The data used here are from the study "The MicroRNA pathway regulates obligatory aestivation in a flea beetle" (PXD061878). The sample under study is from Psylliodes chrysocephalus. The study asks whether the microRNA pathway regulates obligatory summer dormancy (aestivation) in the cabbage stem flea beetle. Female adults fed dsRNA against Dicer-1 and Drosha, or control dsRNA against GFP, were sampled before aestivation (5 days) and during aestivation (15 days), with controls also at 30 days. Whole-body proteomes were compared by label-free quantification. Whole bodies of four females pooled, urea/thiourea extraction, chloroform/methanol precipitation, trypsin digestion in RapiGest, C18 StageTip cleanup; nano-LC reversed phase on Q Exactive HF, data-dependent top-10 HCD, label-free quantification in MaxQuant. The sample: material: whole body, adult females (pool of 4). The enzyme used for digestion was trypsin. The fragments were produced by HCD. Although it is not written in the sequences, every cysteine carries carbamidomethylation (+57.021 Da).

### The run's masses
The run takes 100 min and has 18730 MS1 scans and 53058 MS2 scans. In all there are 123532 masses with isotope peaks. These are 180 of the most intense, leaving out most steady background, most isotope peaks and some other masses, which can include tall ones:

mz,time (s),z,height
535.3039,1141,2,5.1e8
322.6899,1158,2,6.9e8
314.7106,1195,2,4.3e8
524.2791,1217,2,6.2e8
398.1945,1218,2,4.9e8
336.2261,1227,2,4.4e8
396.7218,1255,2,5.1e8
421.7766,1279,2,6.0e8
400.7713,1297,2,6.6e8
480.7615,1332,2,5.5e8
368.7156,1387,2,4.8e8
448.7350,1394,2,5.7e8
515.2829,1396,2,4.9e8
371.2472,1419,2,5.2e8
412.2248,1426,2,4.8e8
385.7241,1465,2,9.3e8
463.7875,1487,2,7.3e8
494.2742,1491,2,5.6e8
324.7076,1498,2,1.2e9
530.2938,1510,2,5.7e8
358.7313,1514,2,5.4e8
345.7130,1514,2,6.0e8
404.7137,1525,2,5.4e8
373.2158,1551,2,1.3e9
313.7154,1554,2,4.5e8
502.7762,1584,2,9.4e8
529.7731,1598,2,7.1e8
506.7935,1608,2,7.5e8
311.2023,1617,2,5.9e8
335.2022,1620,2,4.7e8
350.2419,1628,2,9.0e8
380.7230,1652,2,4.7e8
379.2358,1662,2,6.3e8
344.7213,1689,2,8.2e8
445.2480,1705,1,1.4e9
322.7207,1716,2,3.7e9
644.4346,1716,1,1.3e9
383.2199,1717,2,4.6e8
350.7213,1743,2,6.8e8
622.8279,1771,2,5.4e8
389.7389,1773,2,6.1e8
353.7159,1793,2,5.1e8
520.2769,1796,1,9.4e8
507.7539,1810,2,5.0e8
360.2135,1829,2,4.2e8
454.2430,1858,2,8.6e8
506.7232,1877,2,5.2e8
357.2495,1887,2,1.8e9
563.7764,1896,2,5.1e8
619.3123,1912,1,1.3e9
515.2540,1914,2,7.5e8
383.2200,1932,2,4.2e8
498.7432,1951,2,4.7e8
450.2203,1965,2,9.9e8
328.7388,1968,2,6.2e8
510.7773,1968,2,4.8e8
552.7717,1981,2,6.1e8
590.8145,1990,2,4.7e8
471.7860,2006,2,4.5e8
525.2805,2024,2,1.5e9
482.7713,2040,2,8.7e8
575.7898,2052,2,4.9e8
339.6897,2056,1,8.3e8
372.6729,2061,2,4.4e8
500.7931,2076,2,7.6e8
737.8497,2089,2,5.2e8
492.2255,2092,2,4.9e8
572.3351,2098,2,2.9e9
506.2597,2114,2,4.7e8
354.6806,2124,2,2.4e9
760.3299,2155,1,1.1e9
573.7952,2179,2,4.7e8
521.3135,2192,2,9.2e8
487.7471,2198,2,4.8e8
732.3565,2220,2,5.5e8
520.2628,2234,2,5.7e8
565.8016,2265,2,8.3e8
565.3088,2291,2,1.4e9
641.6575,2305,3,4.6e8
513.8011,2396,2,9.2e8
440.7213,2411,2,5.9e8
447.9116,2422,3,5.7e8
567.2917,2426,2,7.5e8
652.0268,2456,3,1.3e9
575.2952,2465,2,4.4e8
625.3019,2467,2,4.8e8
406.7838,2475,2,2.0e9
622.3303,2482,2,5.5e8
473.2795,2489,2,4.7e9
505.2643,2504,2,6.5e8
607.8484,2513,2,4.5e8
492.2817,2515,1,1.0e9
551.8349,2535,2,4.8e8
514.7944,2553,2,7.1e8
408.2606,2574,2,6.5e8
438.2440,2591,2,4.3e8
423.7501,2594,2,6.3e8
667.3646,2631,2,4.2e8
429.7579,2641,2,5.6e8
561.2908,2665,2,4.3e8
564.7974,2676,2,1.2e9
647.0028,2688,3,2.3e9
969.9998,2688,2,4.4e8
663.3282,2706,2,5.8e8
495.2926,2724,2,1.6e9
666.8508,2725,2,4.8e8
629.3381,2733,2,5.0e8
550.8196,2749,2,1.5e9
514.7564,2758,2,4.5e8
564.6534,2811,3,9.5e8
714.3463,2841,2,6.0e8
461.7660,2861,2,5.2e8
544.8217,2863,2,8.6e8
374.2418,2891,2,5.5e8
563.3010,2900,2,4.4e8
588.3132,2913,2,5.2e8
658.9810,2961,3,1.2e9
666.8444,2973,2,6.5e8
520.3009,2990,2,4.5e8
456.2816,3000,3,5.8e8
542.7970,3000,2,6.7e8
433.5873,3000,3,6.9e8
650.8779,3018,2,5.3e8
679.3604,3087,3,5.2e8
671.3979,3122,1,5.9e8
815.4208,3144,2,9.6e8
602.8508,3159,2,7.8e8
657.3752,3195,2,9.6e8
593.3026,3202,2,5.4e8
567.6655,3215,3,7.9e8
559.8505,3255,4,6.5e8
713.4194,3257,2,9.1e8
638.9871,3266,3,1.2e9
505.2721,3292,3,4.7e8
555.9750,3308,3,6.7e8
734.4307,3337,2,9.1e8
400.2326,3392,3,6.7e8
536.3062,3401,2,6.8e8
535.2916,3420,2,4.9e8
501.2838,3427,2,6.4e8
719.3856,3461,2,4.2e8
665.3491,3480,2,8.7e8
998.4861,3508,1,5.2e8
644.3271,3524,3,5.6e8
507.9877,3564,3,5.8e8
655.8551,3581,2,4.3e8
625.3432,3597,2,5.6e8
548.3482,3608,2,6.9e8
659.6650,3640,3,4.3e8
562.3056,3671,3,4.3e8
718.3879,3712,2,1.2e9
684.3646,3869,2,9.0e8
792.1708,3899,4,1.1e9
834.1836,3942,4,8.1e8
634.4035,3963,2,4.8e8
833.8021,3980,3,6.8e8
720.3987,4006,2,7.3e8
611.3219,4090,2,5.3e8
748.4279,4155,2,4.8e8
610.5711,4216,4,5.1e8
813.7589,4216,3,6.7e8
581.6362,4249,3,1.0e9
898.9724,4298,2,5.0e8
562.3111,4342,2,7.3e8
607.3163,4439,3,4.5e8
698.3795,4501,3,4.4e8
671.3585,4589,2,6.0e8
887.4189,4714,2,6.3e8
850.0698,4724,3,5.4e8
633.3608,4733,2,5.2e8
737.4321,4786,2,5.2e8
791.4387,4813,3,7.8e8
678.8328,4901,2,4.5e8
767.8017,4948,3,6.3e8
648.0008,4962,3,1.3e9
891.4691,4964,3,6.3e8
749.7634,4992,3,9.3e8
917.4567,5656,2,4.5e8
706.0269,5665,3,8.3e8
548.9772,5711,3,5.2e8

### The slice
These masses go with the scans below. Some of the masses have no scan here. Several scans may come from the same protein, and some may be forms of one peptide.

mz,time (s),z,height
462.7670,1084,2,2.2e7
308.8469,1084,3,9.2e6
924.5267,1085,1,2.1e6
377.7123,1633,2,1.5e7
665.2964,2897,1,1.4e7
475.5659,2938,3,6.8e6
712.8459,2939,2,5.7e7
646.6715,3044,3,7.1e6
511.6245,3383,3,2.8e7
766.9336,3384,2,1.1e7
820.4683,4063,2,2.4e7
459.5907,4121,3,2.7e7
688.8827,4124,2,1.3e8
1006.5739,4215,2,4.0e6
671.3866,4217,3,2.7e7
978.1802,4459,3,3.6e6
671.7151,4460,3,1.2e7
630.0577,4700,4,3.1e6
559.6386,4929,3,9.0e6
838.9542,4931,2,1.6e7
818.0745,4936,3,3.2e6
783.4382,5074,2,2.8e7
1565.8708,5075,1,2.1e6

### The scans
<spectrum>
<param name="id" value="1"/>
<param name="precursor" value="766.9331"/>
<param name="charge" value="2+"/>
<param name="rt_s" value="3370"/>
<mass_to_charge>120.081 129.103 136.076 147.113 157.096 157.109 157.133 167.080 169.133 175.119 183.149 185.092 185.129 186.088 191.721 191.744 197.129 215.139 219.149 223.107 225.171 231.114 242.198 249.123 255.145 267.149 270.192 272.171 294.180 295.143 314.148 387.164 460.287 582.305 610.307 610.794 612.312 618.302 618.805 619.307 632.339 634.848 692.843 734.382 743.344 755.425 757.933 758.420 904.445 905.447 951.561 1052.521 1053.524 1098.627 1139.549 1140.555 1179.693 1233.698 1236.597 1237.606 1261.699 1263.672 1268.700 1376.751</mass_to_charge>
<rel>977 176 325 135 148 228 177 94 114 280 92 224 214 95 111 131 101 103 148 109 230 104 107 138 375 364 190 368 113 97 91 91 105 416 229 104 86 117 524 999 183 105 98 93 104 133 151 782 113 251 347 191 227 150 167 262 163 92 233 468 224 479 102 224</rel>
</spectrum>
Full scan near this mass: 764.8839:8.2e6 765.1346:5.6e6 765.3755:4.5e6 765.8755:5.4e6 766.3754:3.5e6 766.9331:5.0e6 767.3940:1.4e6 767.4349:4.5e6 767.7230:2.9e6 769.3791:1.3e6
Leading candidate: RIPASILAEFYPR (near certain)
Protein: Vacuolar proton pump subunit B (PSYICH_LOCUS592, A0A9P0CH32)
Assignments: {"immonium F": 120.081, "immonium Y": 136.076, "y1-H2O+": 157.109, "y1+": 175.119, "a2+": 242.198, "y2-NH3+": 255.145, "b2+": 270.192, "y2+": 272.171, "y4+": 582.305, "y11++": 632.339, "p-H2O++": 757.933, "p-NH3++": 758.420, "b9+": 951.561, "b10+": 1098.627, "a11+": 1233.698, "b11+": 1261.699, "y11+": 1263.672, "y12+": 1376.751}

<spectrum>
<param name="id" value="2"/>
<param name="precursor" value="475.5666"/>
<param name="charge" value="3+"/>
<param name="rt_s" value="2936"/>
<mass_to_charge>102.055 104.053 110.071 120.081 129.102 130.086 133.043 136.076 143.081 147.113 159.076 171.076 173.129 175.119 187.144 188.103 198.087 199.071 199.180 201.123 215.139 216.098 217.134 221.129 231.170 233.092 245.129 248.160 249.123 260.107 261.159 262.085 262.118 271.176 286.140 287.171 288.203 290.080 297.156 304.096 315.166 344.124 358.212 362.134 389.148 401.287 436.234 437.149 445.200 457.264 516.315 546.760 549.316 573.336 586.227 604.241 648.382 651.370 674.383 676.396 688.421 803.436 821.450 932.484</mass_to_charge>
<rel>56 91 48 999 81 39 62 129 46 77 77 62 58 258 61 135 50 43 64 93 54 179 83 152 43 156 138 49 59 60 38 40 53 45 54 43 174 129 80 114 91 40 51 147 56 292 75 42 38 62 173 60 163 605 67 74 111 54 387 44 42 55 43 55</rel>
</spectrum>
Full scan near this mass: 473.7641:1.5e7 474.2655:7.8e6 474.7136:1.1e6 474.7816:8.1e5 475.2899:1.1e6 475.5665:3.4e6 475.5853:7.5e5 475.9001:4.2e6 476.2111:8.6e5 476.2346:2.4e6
Leading candidate: NTVCEFTGDILR (near certain)
Protein: Vacuolar proton pump subunit B (PSYICH_LOCUS592, A0A9P0CH32)
Assignments: {"immonium E": 102.055, "immonium F": 120.081, "immonium C(cam)": 133.043, "TG internal": 159.076, "TV-CO internal": 173.129, "y1+": 175.119, "a2+": 188.103, "b2-H2O+": 198.087, "b2-NH3+": 199.071, "TV internal": 201.123, "b2+": 216.098, "FT-CO internal": 221.129, "FT internal": 249.123, "VC internal": 260.107, "CE-CO internal": 262.085, "y2-NH3+": 271.176, "GDI internal": 286.140, "y5++": 287.171, "y2+": 288.203, "CE internal": 290.080, "b3-H2O+": 297.156, "b3+": 315.166, "VCE internal": 389.148, "y3+": 401.287, "CEF internal": 437.149, "y4+": 516.315, "y9-H2O++": 546.760, "y5+": 573.336, "b5-H2O+": 586.227, "b5+": 604.241, "y6+": 674.383, "y7-H2O+": 803.436, "y7+": 821.450, "y8-H2O+": 932.484}

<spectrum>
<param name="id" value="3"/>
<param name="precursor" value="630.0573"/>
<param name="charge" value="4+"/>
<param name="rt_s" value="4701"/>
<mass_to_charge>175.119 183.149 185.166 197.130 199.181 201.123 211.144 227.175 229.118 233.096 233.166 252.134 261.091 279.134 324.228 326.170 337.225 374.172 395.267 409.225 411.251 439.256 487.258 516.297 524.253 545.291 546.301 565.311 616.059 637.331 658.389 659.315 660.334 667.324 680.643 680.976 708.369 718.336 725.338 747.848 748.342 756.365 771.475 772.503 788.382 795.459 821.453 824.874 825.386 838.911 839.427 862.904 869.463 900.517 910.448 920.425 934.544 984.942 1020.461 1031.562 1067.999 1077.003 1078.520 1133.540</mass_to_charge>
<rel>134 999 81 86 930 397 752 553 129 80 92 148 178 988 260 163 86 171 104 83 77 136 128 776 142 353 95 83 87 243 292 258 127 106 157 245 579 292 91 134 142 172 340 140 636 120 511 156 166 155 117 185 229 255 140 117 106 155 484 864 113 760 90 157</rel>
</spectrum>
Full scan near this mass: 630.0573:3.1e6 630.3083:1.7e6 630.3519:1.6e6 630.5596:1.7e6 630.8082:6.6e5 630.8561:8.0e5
Leading candidate: GPPILAEDYLDIQGQPINPWSR and a calcium ion in place of two protons (+37.947 Da), position not fixed by the fragments (toss-up)
Protein: Vacuolar proton pump subunit B (PSYICH_LOCUS592, A0A9P0CH32), if the peptide is right
Assignments: {"y1+": 175.119, "b3+": 252.134, "y14++": 862.904, "y7+": 869.463, "y15++": 920.425, "y16++": 984.942, "y17++": 1020.461, "y18-H2O++": 1067.999, "y18++": 1077.003, "y19++": 1133.540}

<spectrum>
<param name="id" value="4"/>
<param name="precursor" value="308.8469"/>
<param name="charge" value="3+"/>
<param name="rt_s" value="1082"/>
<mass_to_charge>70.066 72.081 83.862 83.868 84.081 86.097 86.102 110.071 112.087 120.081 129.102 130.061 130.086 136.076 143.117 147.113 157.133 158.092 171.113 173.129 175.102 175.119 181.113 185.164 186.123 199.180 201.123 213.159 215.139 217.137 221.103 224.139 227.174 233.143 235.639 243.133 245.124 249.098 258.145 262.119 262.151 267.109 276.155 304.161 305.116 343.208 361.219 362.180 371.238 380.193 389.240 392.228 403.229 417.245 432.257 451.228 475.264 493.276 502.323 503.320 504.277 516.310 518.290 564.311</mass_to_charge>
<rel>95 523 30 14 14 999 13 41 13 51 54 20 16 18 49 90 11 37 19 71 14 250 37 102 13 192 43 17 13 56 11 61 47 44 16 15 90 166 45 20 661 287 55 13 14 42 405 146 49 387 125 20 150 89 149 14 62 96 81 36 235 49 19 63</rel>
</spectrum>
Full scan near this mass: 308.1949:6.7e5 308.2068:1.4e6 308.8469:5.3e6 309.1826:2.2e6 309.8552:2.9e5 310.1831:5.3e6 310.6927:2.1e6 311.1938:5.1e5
Leading candidate: EHILAVSR (near certain)
Protein: Vacuolar proton pump subunit B (PSYICH_LOCUS592, A0A9P0CH32)
Assignments: {"immonium V": 72.081, "immonium L/I": 86.097, "immonium H": 110.071, "immonium R-NH3": 112.087, "AV-CO internal": 143.117, "y1-NH3+": 158.092, "AV internal": 171.113, "y1+": 175.119, "y3++": 181.113, "IL-CO internal": 199.180, "IL internal": 227.174, "y2-NH3+": 245.124, "b2-H2O+": 249.098, "AVS internal": 258.145, "y2+": 262.151, "b2+": 267.109, "y3-H2O+": 343.208, "y3+": 361.219, "b3-H2O+": 362.180, "b3+": 380.193, "y7-H2O++": 389.240, "y4+": 432.257, "b4-H2O+": 475.264, "b4+": 493.276, "b5+": 564.311}

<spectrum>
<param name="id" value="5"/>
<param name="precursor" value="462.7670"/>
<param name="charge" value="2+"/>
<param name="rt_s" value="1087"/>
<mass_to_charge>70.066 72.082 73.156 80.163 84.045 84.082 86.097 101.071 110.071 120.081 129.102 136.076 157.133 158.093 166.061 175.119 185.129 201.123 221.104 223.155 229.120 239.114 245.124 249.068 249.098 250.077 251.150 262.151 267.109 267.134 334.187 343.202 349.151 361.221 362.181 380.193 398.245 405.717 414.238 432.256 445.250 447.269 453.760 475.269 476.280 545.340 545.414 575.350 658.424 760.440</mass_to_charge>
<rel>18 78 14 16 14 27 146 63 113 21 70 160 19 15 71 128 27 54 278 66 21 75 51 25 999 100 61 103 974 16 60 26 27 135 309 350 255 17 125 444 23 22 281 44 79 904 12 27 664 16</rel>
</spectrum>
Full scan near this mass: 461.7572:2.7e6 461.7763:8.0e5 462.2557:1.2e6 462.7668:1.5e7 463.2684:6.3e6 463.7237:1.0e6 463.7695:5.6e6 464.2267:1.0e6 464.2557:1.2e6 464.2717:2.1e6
The same neutral mass as scan 4, in a different charge state and at about the same time. The peaks in common include scan 4's b2+, b3+, y1+, y2+, y3+ and y4+.
Leading candidate: EHILAVSR (near certain)
Protein: Vacuolar proton pump subunit B (PSYICH_LOCUS592, A0A9P0CH32)
Assignments: {"immonium V": 72.082, "immonium E-H2O": 84.045, "immonium L/I": 86.097, "immonium H": 110.071, "LA-CO internal": 157.133, "y1-NH3+": 158.093, "y1+": 175.119, "LA internal": 185.129, "HI-CO internal": 223.155, "a2+": 239.114, "y2-NH3+": 245.124, "b2-H2O+": 249.098, "HI internal": 251.150, "y2+": 262.151, "b2+": 267.109, "y3+": 361.221, "b3-H2O+": 362.181, "b3+": 380.193, "y7++": 398.245, "y4+": 432.256, "p-H2O++": 453.760, "b4-H2O+": 475.269, "y5+": 545.340, "y6+": 658.424}

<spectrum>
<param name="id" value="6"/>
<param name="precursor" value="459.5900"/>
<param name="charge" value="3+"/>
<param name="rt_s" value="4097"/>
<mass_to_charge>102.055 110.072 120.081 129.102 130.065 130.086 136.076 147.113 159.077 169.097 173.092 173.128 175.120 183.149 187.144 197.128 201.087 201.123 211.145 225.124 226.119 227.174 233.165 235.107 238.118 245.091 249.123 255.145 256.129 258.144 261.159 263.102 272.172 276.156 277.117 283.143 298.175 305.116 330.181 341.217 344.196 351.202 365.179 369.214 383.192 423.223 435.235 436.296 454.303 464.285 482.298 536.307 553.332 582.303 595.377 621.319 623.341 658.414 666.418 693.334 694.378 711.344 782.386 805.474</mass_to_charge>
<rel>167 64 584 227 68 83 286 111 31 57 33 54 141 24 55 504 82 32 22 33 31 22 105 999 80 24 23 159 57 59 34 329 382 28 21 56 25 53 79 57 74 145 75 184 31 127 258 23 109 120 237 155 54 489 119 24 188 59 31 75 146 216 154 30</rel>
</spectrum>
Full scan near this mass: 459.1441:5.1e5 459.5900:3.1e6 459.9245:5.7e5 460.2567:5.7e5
Against scan 1, this peptide measures about 156.10 Da lighter. The peaks in common include that scan's y1+, y2+ and y4+.
Leading candidate: IPASILAEFYPR (near certain)
Protein: Vacuolar proton pump subunit B (PSYICH_LOCUS592, A0A9P0CH32)
Assignments: {"immonium E": 102.055, "immonium F": 120.081, "immonium Y": 136.076, "AS internal": 159.077, "PA internal": 169.097, "AE-CO internal": 173.092, "SI-CO internal": 173.128, "y1+": 175.120, "a2+": 183.149, "AE internal": 201.087, "SI internal": 201.123, "b2+": 211.145, "IL internal": 227.174, "PAS-H2O internal": 238.118, "EF-CO internal": 249.123, "y2-NH3+": 255.145, "PAS internal": 256.129, "y2+": 272.172, "EF internal": 277.117, "y4-NH3++": 283.143, "a4+": 341.217, "b4-H2O+": 351.202, "b4+": 369.214, "y3+": 435.235, "a5+": 454.303, "b5-H2O+": 464.285, "b5+": 482.298, "PASILA internal": 553.332, "y4+": 582.303, "b6+": 595.377, "y11-H2O++": 623.341, "b7+": 666.418, "y5-H2O+": 693.334, "y5+": 711.344, "y6+": 782.386}

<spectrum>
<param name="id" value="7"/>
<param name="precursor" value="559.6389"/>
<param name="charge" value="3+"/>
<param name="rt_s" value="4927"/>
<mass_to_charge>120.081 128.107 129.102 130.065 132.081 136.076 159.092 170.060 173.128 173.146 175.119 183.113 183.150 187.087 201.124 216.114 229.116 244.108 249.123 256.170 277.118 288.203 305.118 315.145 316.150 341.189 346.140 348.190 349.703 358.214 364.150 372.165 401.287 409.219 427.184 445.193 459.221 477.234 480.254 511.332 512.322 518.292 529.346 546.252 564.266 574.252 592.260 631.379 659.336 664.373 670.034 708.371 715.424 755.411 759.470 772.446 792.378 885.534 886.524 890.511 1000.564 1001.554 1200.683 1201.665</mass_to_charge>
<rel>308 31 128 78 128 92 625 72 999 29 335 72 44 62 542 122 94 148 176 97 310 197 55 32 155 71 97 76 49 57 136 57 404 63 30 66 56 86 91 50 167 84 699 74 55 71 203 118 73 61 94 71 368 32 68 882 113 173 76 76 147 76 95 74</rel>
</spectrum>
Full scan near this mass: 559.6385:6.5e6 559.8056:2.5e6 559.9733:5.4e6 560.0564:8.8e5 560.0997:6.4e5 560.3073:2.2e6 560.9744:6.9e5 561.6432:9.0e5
Leading candidate: TVFESLDIGWQLLR (near certain)
Protein: Vacuolar proton pump subunit B (PSYICH_LOCUS592, A0A9P0CH32)
Assignments: {"immonium F": 120.081, "immonium W": 159.092, "a2+": 173.128, "y1+": 175.119, "b2-H2O+": 183.113, "b2+": 201.124, "GW-CO internal": 216.114, "LD internal": 229.116, "GW internal": 244.108, "FE-CO internal": 249.123, "FE internal": 277.118, "y2+": 288.203, "WQ internal": 315.145, "SLD internal": 316.150, "FES-H2O internal": 346.140, "b3+": 348.190, "y5-NH3++": 349.703, "y5++": 358.214, "FES internal": 364.150, "GWQ internal": 372.165, "y3+": 401.287, "ESLD internal": 445.193, "b4-H2O+": 459.221, "b4+": 477.234, "y4-H2O+": 511.332, "y4-NH3+": 512.322, "y4+": 529.346, "b5-H2O+": 546.252, "b5+": 564.266, "b6-H2O+": 659.336, "y5+": 715.424, "y6+": 772.446, "b7+": 792.378, "y7+": 885.534, "y8+": 1000.564, "y10+": 1200.683}

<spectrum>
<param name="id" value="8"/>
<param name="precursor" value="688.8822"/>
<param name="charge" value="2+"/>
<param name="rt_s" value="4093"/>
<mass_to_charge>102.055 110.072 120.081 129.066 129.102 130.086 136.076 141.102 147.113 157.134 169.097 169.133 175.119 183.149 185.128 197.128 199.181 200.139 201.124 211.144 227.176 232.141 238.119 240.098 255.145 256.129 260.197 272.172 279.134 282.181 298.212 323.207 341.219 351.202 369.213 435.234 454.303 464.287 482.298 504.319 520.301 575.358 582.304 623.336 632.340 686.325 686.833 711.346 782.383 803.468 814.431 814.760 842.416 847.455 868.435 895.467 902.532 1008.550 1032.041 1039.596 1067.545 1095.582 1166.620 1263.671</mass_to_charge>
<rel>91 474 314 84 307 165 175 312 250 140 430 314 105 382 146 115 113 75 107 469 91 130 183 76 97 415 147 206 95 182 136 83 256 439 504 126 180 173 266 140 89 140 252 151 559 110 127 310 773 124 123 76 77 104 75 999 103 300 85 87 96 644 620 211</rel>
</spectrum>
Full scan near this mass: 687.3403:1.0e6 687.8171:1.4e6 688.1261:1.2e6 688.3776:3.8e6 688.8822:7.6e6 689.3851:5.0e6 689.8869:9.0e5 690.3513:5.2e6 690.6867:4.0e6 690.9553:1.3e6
Same neutral mass as scan 6, at another charge and at about the same time. The peaks in common include scan 6's b4+, b5+, y1+, y2+, y3+, y4+, y5+ and y6+.
Leading candidate: IPASILAEFYPR (near certain)
Protein: Vacuolar proton pump subunit B (PSYICH_LOCUS592, A0A9P0CH32)
Assignments: {"immonium E": 102.055, "immonium F": 120.081, "immonium Y": 136.076, "PA-CO internal": 141.102, "LA-CO internal": 157.134, "PA internal": 169.097, "y1+": 175.119, "a2+": 183.149, "LA internal": 185.128, "IL-CO internal": 199.181, "SI internal": 201.124, "b2+": 211.144, "IL internal": 227.176, "PAS-H2O internal": 238.119, "y2-NH3+": 255.145, "PAS internal": 256.129, "y2+": 272.172, "b3+": 282.181, "ILA internal": 298.212, "a4+": 341.219, "b4-H2O+": 351.202, "b4+": 369.213, "y3+": 435.234, "a5+": 454.303, "b5-H2O+": 464.287, "b5+": 482.298, "y4+": 582.304, "y11-H2O++": 623.336, "y11++": 632.340, "y5+": 711.346, "y6+": 782.383, "y7+": 895.467, "y8+": 1008.550, "y9+": 1095.582, "y10+": 1166.620, "y11+": 1263.671}

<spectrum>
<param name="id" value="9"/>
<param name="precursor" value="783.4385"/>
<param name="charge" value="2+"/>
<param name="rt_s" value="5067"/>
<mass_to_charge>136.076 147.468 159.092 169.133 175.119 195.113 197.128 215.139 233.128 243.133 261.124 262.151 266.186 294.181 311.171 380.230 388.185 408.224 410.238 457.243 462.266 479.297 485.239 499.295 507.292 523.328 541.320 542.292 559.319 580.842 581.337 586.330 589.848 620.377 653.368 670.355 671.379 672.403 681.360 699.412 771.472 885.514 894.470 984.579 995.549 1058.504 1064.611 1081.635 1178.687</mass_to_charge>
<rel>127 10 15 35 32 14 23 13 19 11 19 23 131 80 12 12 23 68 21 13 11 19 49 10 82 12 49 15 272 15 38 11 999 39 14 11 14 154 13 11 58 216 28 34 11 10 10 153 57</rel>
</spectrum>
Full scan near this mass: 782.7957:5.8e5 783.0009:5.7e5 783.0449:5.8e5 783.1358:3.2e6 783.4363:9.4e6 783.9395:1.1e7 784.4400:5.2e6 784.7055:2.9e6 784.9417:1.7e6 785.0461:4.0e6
Leading candidate: (pyro)-QIYPPVNVLPSLSR (near certain)
Protein: Vacuolar proton pump subunit B (PSYICH_LOCUS592, A0A9P0CH32)
Assignments: {"immonium Y": 136.076, "y1+": 175.119, "PP internal": 195.113, "a2+": 197.128, "YP-CO internal": 233.128, "YP internal": 261.124, "y2+": 262.151, "PPV internal": 294.181, "PVN internal": 311.171, "b3+": 388.185, "PPVN internal": 408.224, "PVNV internal": 410.238, "a4+": 457.243, "y4+": 462.266, "b4+": 485.239, "PPVNV internal": 507.292, "y10++": 541.320, "y5-NH3+": 542.292, "y5+": 559.319, "y11-H2O++": 580.842, "y11-NH3++": 581.337, "y11++": 589.848, "PPVNVL internal": 620.377, "a6+": 653.368, "y12++": 671.379, "y6+": 672.403, "b6+": 681.360, "y7+": 771.472, "y8+": 885.514, "b8+": 894.470, "y9+": 984.579, "y10-NH3+": 1064.611, "y10+": 1081.635, "y11+": 1178.687}

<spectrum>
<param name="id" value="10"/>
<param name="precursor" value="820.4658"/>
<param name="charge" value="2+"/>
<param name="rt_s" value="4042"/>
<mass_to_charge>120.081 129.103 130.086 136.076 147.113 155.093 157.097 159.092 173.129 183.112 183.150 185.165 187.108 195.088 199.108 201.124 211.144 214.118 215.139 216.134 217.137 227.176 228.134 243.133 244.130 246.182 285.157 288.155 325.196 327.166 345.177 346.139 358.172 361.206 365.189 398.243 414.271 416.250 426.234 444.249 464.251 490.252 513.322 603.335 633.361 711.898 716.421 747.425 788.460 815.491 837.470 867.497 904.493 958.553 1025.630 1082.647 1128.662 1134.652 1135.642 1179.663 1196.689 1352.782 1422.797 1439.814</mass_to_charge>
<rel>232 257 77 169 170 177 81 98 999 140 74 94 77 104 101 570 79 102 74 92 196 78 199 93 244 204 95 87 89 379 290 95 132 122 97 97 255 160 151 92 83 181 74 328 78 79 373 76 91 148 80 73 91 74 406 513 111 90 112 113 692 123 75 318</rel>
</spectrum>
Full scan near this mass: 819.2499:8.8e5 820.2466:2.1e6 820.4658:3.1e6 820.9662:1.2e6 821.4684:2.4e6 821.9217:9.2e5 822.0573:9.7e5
Leading candidate: TVSGVNGPLVILEDVK (near certain)
Protein: Vacuolar proton pump subunit B (PSYICH_LOCUS592, A0A9P0CH32)
Assignments: {"y1-H2O+": 129.103, "y1-NH3+": 130.086, "y1+": 147.113, "GV internal": 157.097, "a2+": 173.129, "b2-H2O+": 183.112, "PL-CO internal": 183.150, "VS internal": 187.108, "b2+": 201.124, "PL internal": 211.144, "VN internal": 214.118, "LE-CO internal": 215.139, "IL internal": 227.176, "LE internal": 243.133, "VSG internal": 244.130, "y2+": 246.182, "b3+": 288.155, "b4-H2O+": 327.166, "b4+": 345.177, "SGVN internal": 358.172, "y3+": 361.206, "a5+": 416.250, "b5-H2O+": 426.234, "b5+": 444.249, "y4+": 490.252, "y9++": 513.322, "y5+": 603.335, "y14-NH3++": 711.898, "y6+": 716.421, "y7+": 815.491, "y9+": 1025.630, "y10+": 1082.647, "y11-NH3+": 1179.663, "y11+": 1196.689, "y13+": 1352.782, "y14-NH3+": 1422.797, "y14+": 1439.814}

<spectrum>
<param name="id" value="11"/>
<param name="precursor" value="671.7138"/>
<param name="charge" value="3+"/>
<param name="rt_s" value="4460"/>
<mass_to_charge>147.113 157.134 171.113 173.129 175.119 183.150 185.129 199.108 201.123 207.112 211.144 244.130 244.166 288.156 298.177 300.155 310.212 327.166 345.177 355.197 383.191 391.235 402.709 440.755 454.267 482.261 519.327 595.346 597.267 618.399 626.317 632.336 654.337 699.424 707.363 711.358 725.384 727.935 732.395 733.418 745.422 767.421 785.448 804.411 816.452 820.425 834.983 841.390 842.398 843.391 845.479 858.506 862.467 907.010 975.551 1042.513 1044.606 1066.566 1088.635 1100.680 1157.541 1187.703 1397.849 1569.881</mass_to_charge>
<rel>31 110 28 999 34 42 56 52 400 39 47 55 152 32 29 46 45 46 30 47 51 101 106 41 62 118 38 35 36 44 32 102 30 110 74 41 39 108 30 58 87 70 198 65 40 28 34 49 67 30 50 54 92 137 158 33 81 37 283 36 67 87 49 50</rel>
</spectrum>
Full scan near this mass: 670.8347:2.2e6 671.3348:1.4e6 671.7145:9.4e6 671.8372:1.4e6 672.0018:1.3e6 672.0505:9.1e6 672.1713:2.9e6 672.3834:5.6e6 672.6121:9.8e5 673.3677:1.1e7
Against scan 10, this peptide measures about 373.20 Da heavier. Recurring here: that scan's b2+, b3+, b4+ and y1+. Shifted by that mass: that scan's y11+ to 1569.881 (y14+ here).
Leading candidate: TVSGVN(deam)GPLVILEDVKFPK (near certain)
Protein: Vacuolar proton pump subunit B (PSYICH_LOCUS592, A0A9P0CH32)
Assignments: {"y1+": 147.113, "a2+": 173.129, "PL-CO internal": 183.150, "b2+": 201.123, "PL internal": 211.144, "VSG internal": 244.130, "y2+": 244.166, "b3+": 288.156, "PLV internal": 310.212, "b4-H2O+": 327.166, "b4+": 345.177, "N(deam)GPL internal": 383.191, "y3+": 391.235, "y4+": 519.327, "y5+": 618.399, "y12++": 699.424, "y13++": 727.935, "y6+": 733.418, "y14++": 785.448, "y15++": 834.983, "y7+": 862.467, "y17++": 907.010, "y8+": 975.551, "y9+": 1088.635, "y10+": 1187.703, "y12+": 1397.849, "y14+": 1569.881}

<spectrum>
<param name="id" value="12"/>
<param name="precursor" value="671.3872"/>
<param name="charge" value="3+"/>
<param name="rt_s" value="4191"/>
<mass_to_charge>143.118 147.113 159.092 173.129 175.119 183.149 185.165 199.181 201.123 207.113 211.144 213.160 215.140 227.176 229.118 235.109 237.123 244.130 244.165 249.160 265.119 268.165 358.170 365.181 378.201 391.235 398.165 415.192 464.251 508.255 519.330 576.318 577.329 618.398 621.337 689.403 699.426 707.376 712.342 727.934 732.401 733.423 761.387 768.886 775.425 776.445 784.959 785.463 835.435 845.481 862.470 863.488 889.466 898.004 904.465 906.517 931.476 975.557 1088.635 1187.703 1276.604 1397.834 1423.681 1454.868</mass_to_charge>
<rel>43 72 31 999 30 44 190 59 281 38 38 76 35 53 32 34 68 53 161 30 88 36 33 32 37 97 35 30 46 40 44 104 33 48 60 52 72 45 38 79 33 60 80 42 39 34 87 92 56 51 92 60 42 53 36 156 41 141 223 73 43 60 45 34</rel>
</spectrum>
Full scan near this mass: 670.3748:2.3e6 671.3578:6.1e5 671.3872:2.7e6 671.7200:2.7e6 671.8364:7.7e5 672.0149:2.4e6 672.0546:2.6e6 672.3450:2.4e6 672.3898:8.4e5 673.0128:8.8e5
Against scan 11, the neutral mass is about 0.98 Da lighter. Recurring here: scan 11's y6+, y7+, y8+, y9+, y10+, y12+, y12++ and y13++. Moved by the same mass, divided by the ion's charge: that scan's y14++ to 784.959, y17++ to 906.517.
Leading candidate: TVSGVNGPLVILEDVKFPK (near certain)
Protein: Vacuolar proton pump subunit B (PSYICH_LOCUS592, A0A9P0CH32)
Assignments: {"y1+": 147.113, "a2+": 173.129, "PL-CO internal": 183.149, "LV-CO internal": 185.165, "IL-CO internal": 199.181, "b2+": 201.123, "PL internal": 211.144, "LV internal": 213.160, "IL internal": 227.176, "VSG internal": 244.130, "y2+": 244.165, "GPL internal": 268.165, "SGVN internal": 358.170, "y3+": 391.235, "y4+": 519.330, "y5+": 618.398, "y12++": 699.426, "y13++": 727.934, "y6+": 733.423, "y14-NH3++": 776.445, "y14++": 784.959, "y14++ iso1": 785.463, "y7+": 862.470, "y17-NH3++": 898.004, "y17++": 906.517, "y8+": 975.557, "y9+": 1088.635, "y10+": 1187.703, "y12+": 1397.834, "y13+": 1454.868}

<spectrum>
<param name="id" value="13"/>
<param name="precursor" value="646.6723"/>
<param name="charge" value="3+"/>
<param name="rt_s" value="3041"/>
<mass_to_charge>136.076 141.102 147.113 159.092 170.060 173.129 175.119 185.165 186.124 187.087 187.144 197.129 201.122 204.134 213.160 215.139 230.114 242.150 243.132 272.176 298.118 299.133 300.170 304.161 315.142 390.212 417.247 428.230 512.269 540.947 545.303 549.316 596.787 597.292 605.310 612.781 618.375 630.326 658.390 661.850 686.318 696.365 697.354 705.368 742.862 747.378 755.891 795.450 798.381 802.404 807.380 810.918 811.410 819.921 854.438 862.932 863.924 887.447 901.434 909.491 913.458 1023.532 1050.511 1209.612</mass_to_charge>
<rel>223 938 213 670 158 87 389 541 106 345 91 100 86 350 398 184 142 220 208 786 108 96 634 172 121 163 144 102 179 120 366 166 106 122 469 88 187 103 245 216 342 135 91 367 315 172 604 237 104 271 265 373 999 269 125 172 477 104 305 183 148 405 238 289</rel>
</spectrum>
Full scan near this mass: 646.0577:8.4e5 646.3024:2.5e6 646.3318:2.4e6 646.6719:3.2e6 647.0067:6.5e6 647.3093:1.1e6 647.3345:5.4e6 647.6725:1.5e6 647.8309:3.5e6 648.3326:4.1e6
Leading candidate: LWQTSLWNNHIQIER (near certain)
Protein: LDLR chaperone boca (PSYICH_LOCUS1976, A0A9P0G748)
Assignments: {"immonium W": 159.092, "SL-CO internal": 173.129, "y1+": 175.119, "SL internal": 201.122, "IE-CO internal": 215.139, "QT internal": 230.114, "IQ internal": 242.150, "IE internal": 243.132, "a2+": 272.176, "b2+": 300.170, "y2+": 304.161, "WQ internal": 315.142, "y3+": 417.247, "b3+": 428.230, "y8++": 512.269, "y4+": 545.303, "y9++": 605.310, "y5+": 658.390, "y10++": 661.850, "y11-H2O++": 696.365, "b11++": 697.354, "y11++": 705.368, "y12-NH3++": 747.378, "y12++": 755.891, "y6+": 795.450, "y13-H2O++": 810.918, "y13-NH3++": 811.410, "y13++": 819.921, "y7+": 909.491, "y8+": 1023.532, "y9+": 1209.612}

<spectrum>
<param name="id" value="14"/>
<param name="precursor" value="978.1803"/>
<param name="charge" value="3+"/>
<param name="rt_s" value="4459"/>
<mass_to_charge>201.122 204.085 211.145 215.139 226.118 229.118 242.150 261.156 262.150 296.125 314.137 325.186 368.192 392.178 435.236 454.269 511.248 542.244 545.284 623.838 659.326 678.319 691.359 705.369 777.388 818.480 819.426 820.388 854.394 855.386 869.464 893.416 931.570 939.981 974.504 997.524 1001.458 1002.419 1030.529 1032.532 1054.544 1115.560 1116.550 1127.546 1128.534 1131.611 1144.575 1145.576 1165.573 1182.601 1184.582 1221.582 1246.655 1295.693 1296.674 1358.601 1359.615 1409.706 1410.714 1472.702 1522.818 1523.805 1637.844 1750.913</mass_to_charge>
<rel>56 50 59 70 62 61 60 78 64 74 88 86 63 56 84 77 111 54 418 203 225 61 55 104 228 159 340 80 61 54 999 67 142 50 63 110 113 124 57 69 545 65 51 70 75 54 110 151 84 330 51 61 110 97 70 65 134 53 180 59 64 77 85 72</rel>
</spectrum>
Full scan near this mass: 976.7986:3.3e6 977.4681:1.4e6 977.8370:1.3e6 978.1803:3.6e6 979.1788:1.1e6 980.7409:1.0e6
Leading candidate: PIDKGPPILAEDYLDIQGQPINPWSR (near certain)
Protein: Vacuolar proton pump subunit B (PSYICH_LOCUS592, A0A9P0CH32)
Assignments: {"ID-CO internal": 201.122, "b2+": 211.145, "QP internal": 226.118, "ID internal": 229.118, "IQ internal": 242.150, "y2+": 262.150, "PIN internal": 325.186, "y7++": 435.236, "b4+": 454.269, "y4+": 545.284, "b12++": 623.838, "y5+": 659.326, "b13++": 705.369, "b8+": 818.480, "b15++": 819.426, "y7+": 869.464, "b9+": 931.570, "y8+": 997.524, "b19++": 1032.532, "y9+": 1054.544, "y10-NH3+": 1165.573, "y10+": 1182.601, "y11+": 1295.693, "y12+": 1410.714, "b14+": 1522.818, "y13+": 1523.805, "b15+": 1637.844, "b16+": 1750.913}

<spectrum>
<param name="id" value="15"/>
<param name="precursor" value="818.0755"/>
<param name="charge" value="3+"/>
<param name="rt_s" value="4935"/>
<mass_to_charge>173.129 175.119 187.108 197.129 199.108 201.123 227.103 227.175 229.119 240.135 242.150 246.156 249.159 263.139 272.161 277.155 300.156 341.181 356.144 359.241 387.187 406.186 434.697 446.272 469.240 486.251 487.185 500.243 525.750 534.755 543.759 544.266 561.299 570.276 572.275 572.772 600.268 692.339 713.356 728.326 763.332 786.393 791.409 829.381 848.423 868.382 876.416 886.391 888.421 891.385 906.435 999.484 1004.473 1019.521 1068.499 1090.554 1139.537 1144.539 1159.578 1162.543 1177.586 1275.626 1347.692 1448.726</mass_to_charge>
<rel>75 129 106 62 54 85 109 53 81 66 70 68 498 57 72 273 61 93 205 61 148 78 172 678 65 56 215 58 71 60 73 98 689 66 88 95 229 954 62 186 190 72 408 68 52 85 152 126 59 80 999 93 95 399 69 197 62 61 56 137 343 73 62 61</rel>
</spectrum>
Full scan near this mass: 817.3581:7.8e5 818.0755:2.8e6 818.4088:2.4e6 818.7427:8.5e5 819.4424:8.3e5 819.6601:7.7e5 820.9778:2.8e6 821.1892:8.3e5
Leading candidate: IYPEEMIQTGISAIDVMN(deam)SIAR (near certain)
Protein: Vacuolar proton pump subunit B (PSYICH_LOCUS592, A0A9P0CH32)
Assignments: {"IS-CO internal": 173.129, "y1+": 175.119, "PE-CO internal": 199.108, "IS internal": 201.123, "PE internal": 227.103, "ID internal": 229.119, "IQ internal": 242.150, "y2+": 246.156, "a2+": 249.159, "TGI internal": 272.161, "b2+": 277.155, "AID internal": 300.156, "PEE internal": 356.144, "y3+": 359.241, "SAID internal": 387.187, "y4+": 446.272, "PEEM internal": 487.185, "y5-NH3+": 544.266, "y5+": 561.299, "PEEMI internal": 600.268, "y6+": 692.339, "PEEMIQ internal": 728.326, "b6+": 763.332, "y7+": 791.409, "a7+": 848.423, "b7+": 876.416, "y8-H2O+": 888.421, "y8+": 906.435, "b8+": 1004.473, "y9+": 1019.521, "y10+": 1090.554, "b10-H2O+": 1144.539, "y11-H2O+": 1159.578, "b10+": 1162.543, "y11+": 1177.586, "b11+": 1275.626, "y13+": 1347.692}

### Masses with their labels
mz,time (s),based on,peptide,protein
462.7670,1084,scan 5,EHILAVSR,Vacuolar proton pump subunit B (A0A9P0CH32)
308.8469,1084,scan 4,EHILAVSR,Vacuolar proton pump subunit B (A0A9P0CH32)
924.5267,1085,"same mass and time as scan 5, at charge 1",EHILAVSR,Vacuolar proton pump subunit B (A0A9P0CH32)
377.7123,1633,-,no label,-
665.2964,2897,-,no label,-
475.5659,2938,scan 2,NTVCEFTGDILR,Vacuolar proton pump subunit B (A0A9P0CH32)
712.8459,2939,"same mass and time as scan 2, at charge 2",NTVCEFTGDILR,Vacuolar proton pump subunit B (A0A9P0CH32)
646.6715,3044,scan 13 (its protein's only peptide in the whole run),LWQTSLWNNHIQIER,LDLR chaperone boca (A0A9P0G748) (rests on one peptide)
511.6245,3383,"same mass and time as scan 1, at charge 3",RIPASILAEFYPR,Vacuolar proton pump subunit B (A0A9P0CH32)
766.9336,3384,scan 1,RIPASILAEFYPR,Vacuolar proton pump subunit B (A0A9P0CH32)
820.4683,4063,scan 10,TVSGVNGPLVILEDVK,Vacuolar proton pump subunit B (A0A9P0CH32)
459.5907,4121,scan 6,IPASILAEFYPR,Vacuolar proton pump subunit B (A0A9P0CH32)
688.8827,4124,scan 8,IPASILAEFYPR,Vacuolar proton pump subunit B (A0A9P0CH32)
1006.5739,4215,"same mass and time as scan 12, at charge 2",TVSGVNGPLVILEDVKFPK,Vacuolar proton pump subunit B (A0A9P0CH32)
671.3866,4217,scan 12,TVSGVNGPLVILEDVKFPK,Vacuolar proton pump subunit B (A0A9P0CH32)
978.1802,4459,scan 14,PIDKGPPILAEDYLDIQGQPINPWSR,Vacuolar proton pump subunit B (A0A9P0CH32)
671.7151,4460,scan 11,TVSGVN(deam)GPLVILEDVKFPK,Vacuolar proton pump subunit B (A0A9P0CH32)
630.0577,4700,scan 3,GPPILAEDYLDIQGQPINPWSR + a calcium ion in place of two protons (+37.947 Da) (site open) (only a guess),"Vacuolar proton pump subunit B (A0A9P0CH32), if the peptide is right"
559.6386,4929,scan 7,TVFESLDIGWQLLR,Vacuolar proton pump subunit B (A0A9P0CH32)
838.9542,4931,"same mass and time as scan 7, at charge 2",TVFESLDIGWQLLR,Vacuolar proton pump subunit B (A0A9P0CH32)
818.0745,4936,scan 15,IYPEEMIQTGISAIDVMN(deam)SIAR,Vacuolar proton pump subunit B (A0A9P0CH32)
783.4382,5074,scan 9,(pyro)-QIYPPVNVLPSLSR,Vacuolar proton pump subunit B (A0A9P0CH32)
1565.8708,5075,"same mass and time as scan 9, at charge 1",(pyro)-QIYPPVNVLPSLSR,Vacuolar proton pump subunit B (A0A9P0CH32)

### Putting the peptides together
- Scans 1, 2, 4, 5, 6, 7, 8, 9, 10, 11, 12, 14 and 15: 10 peptides of Vacuolar proton pump subunit B (PSYICH_LOCUS592, A0A9P0CH32). These scans cover residues 15-22, 34-52, 94-105, 123-170, 373-386, 458-471 and 480-492 of its 496 residues. Scan 3 may belong here too.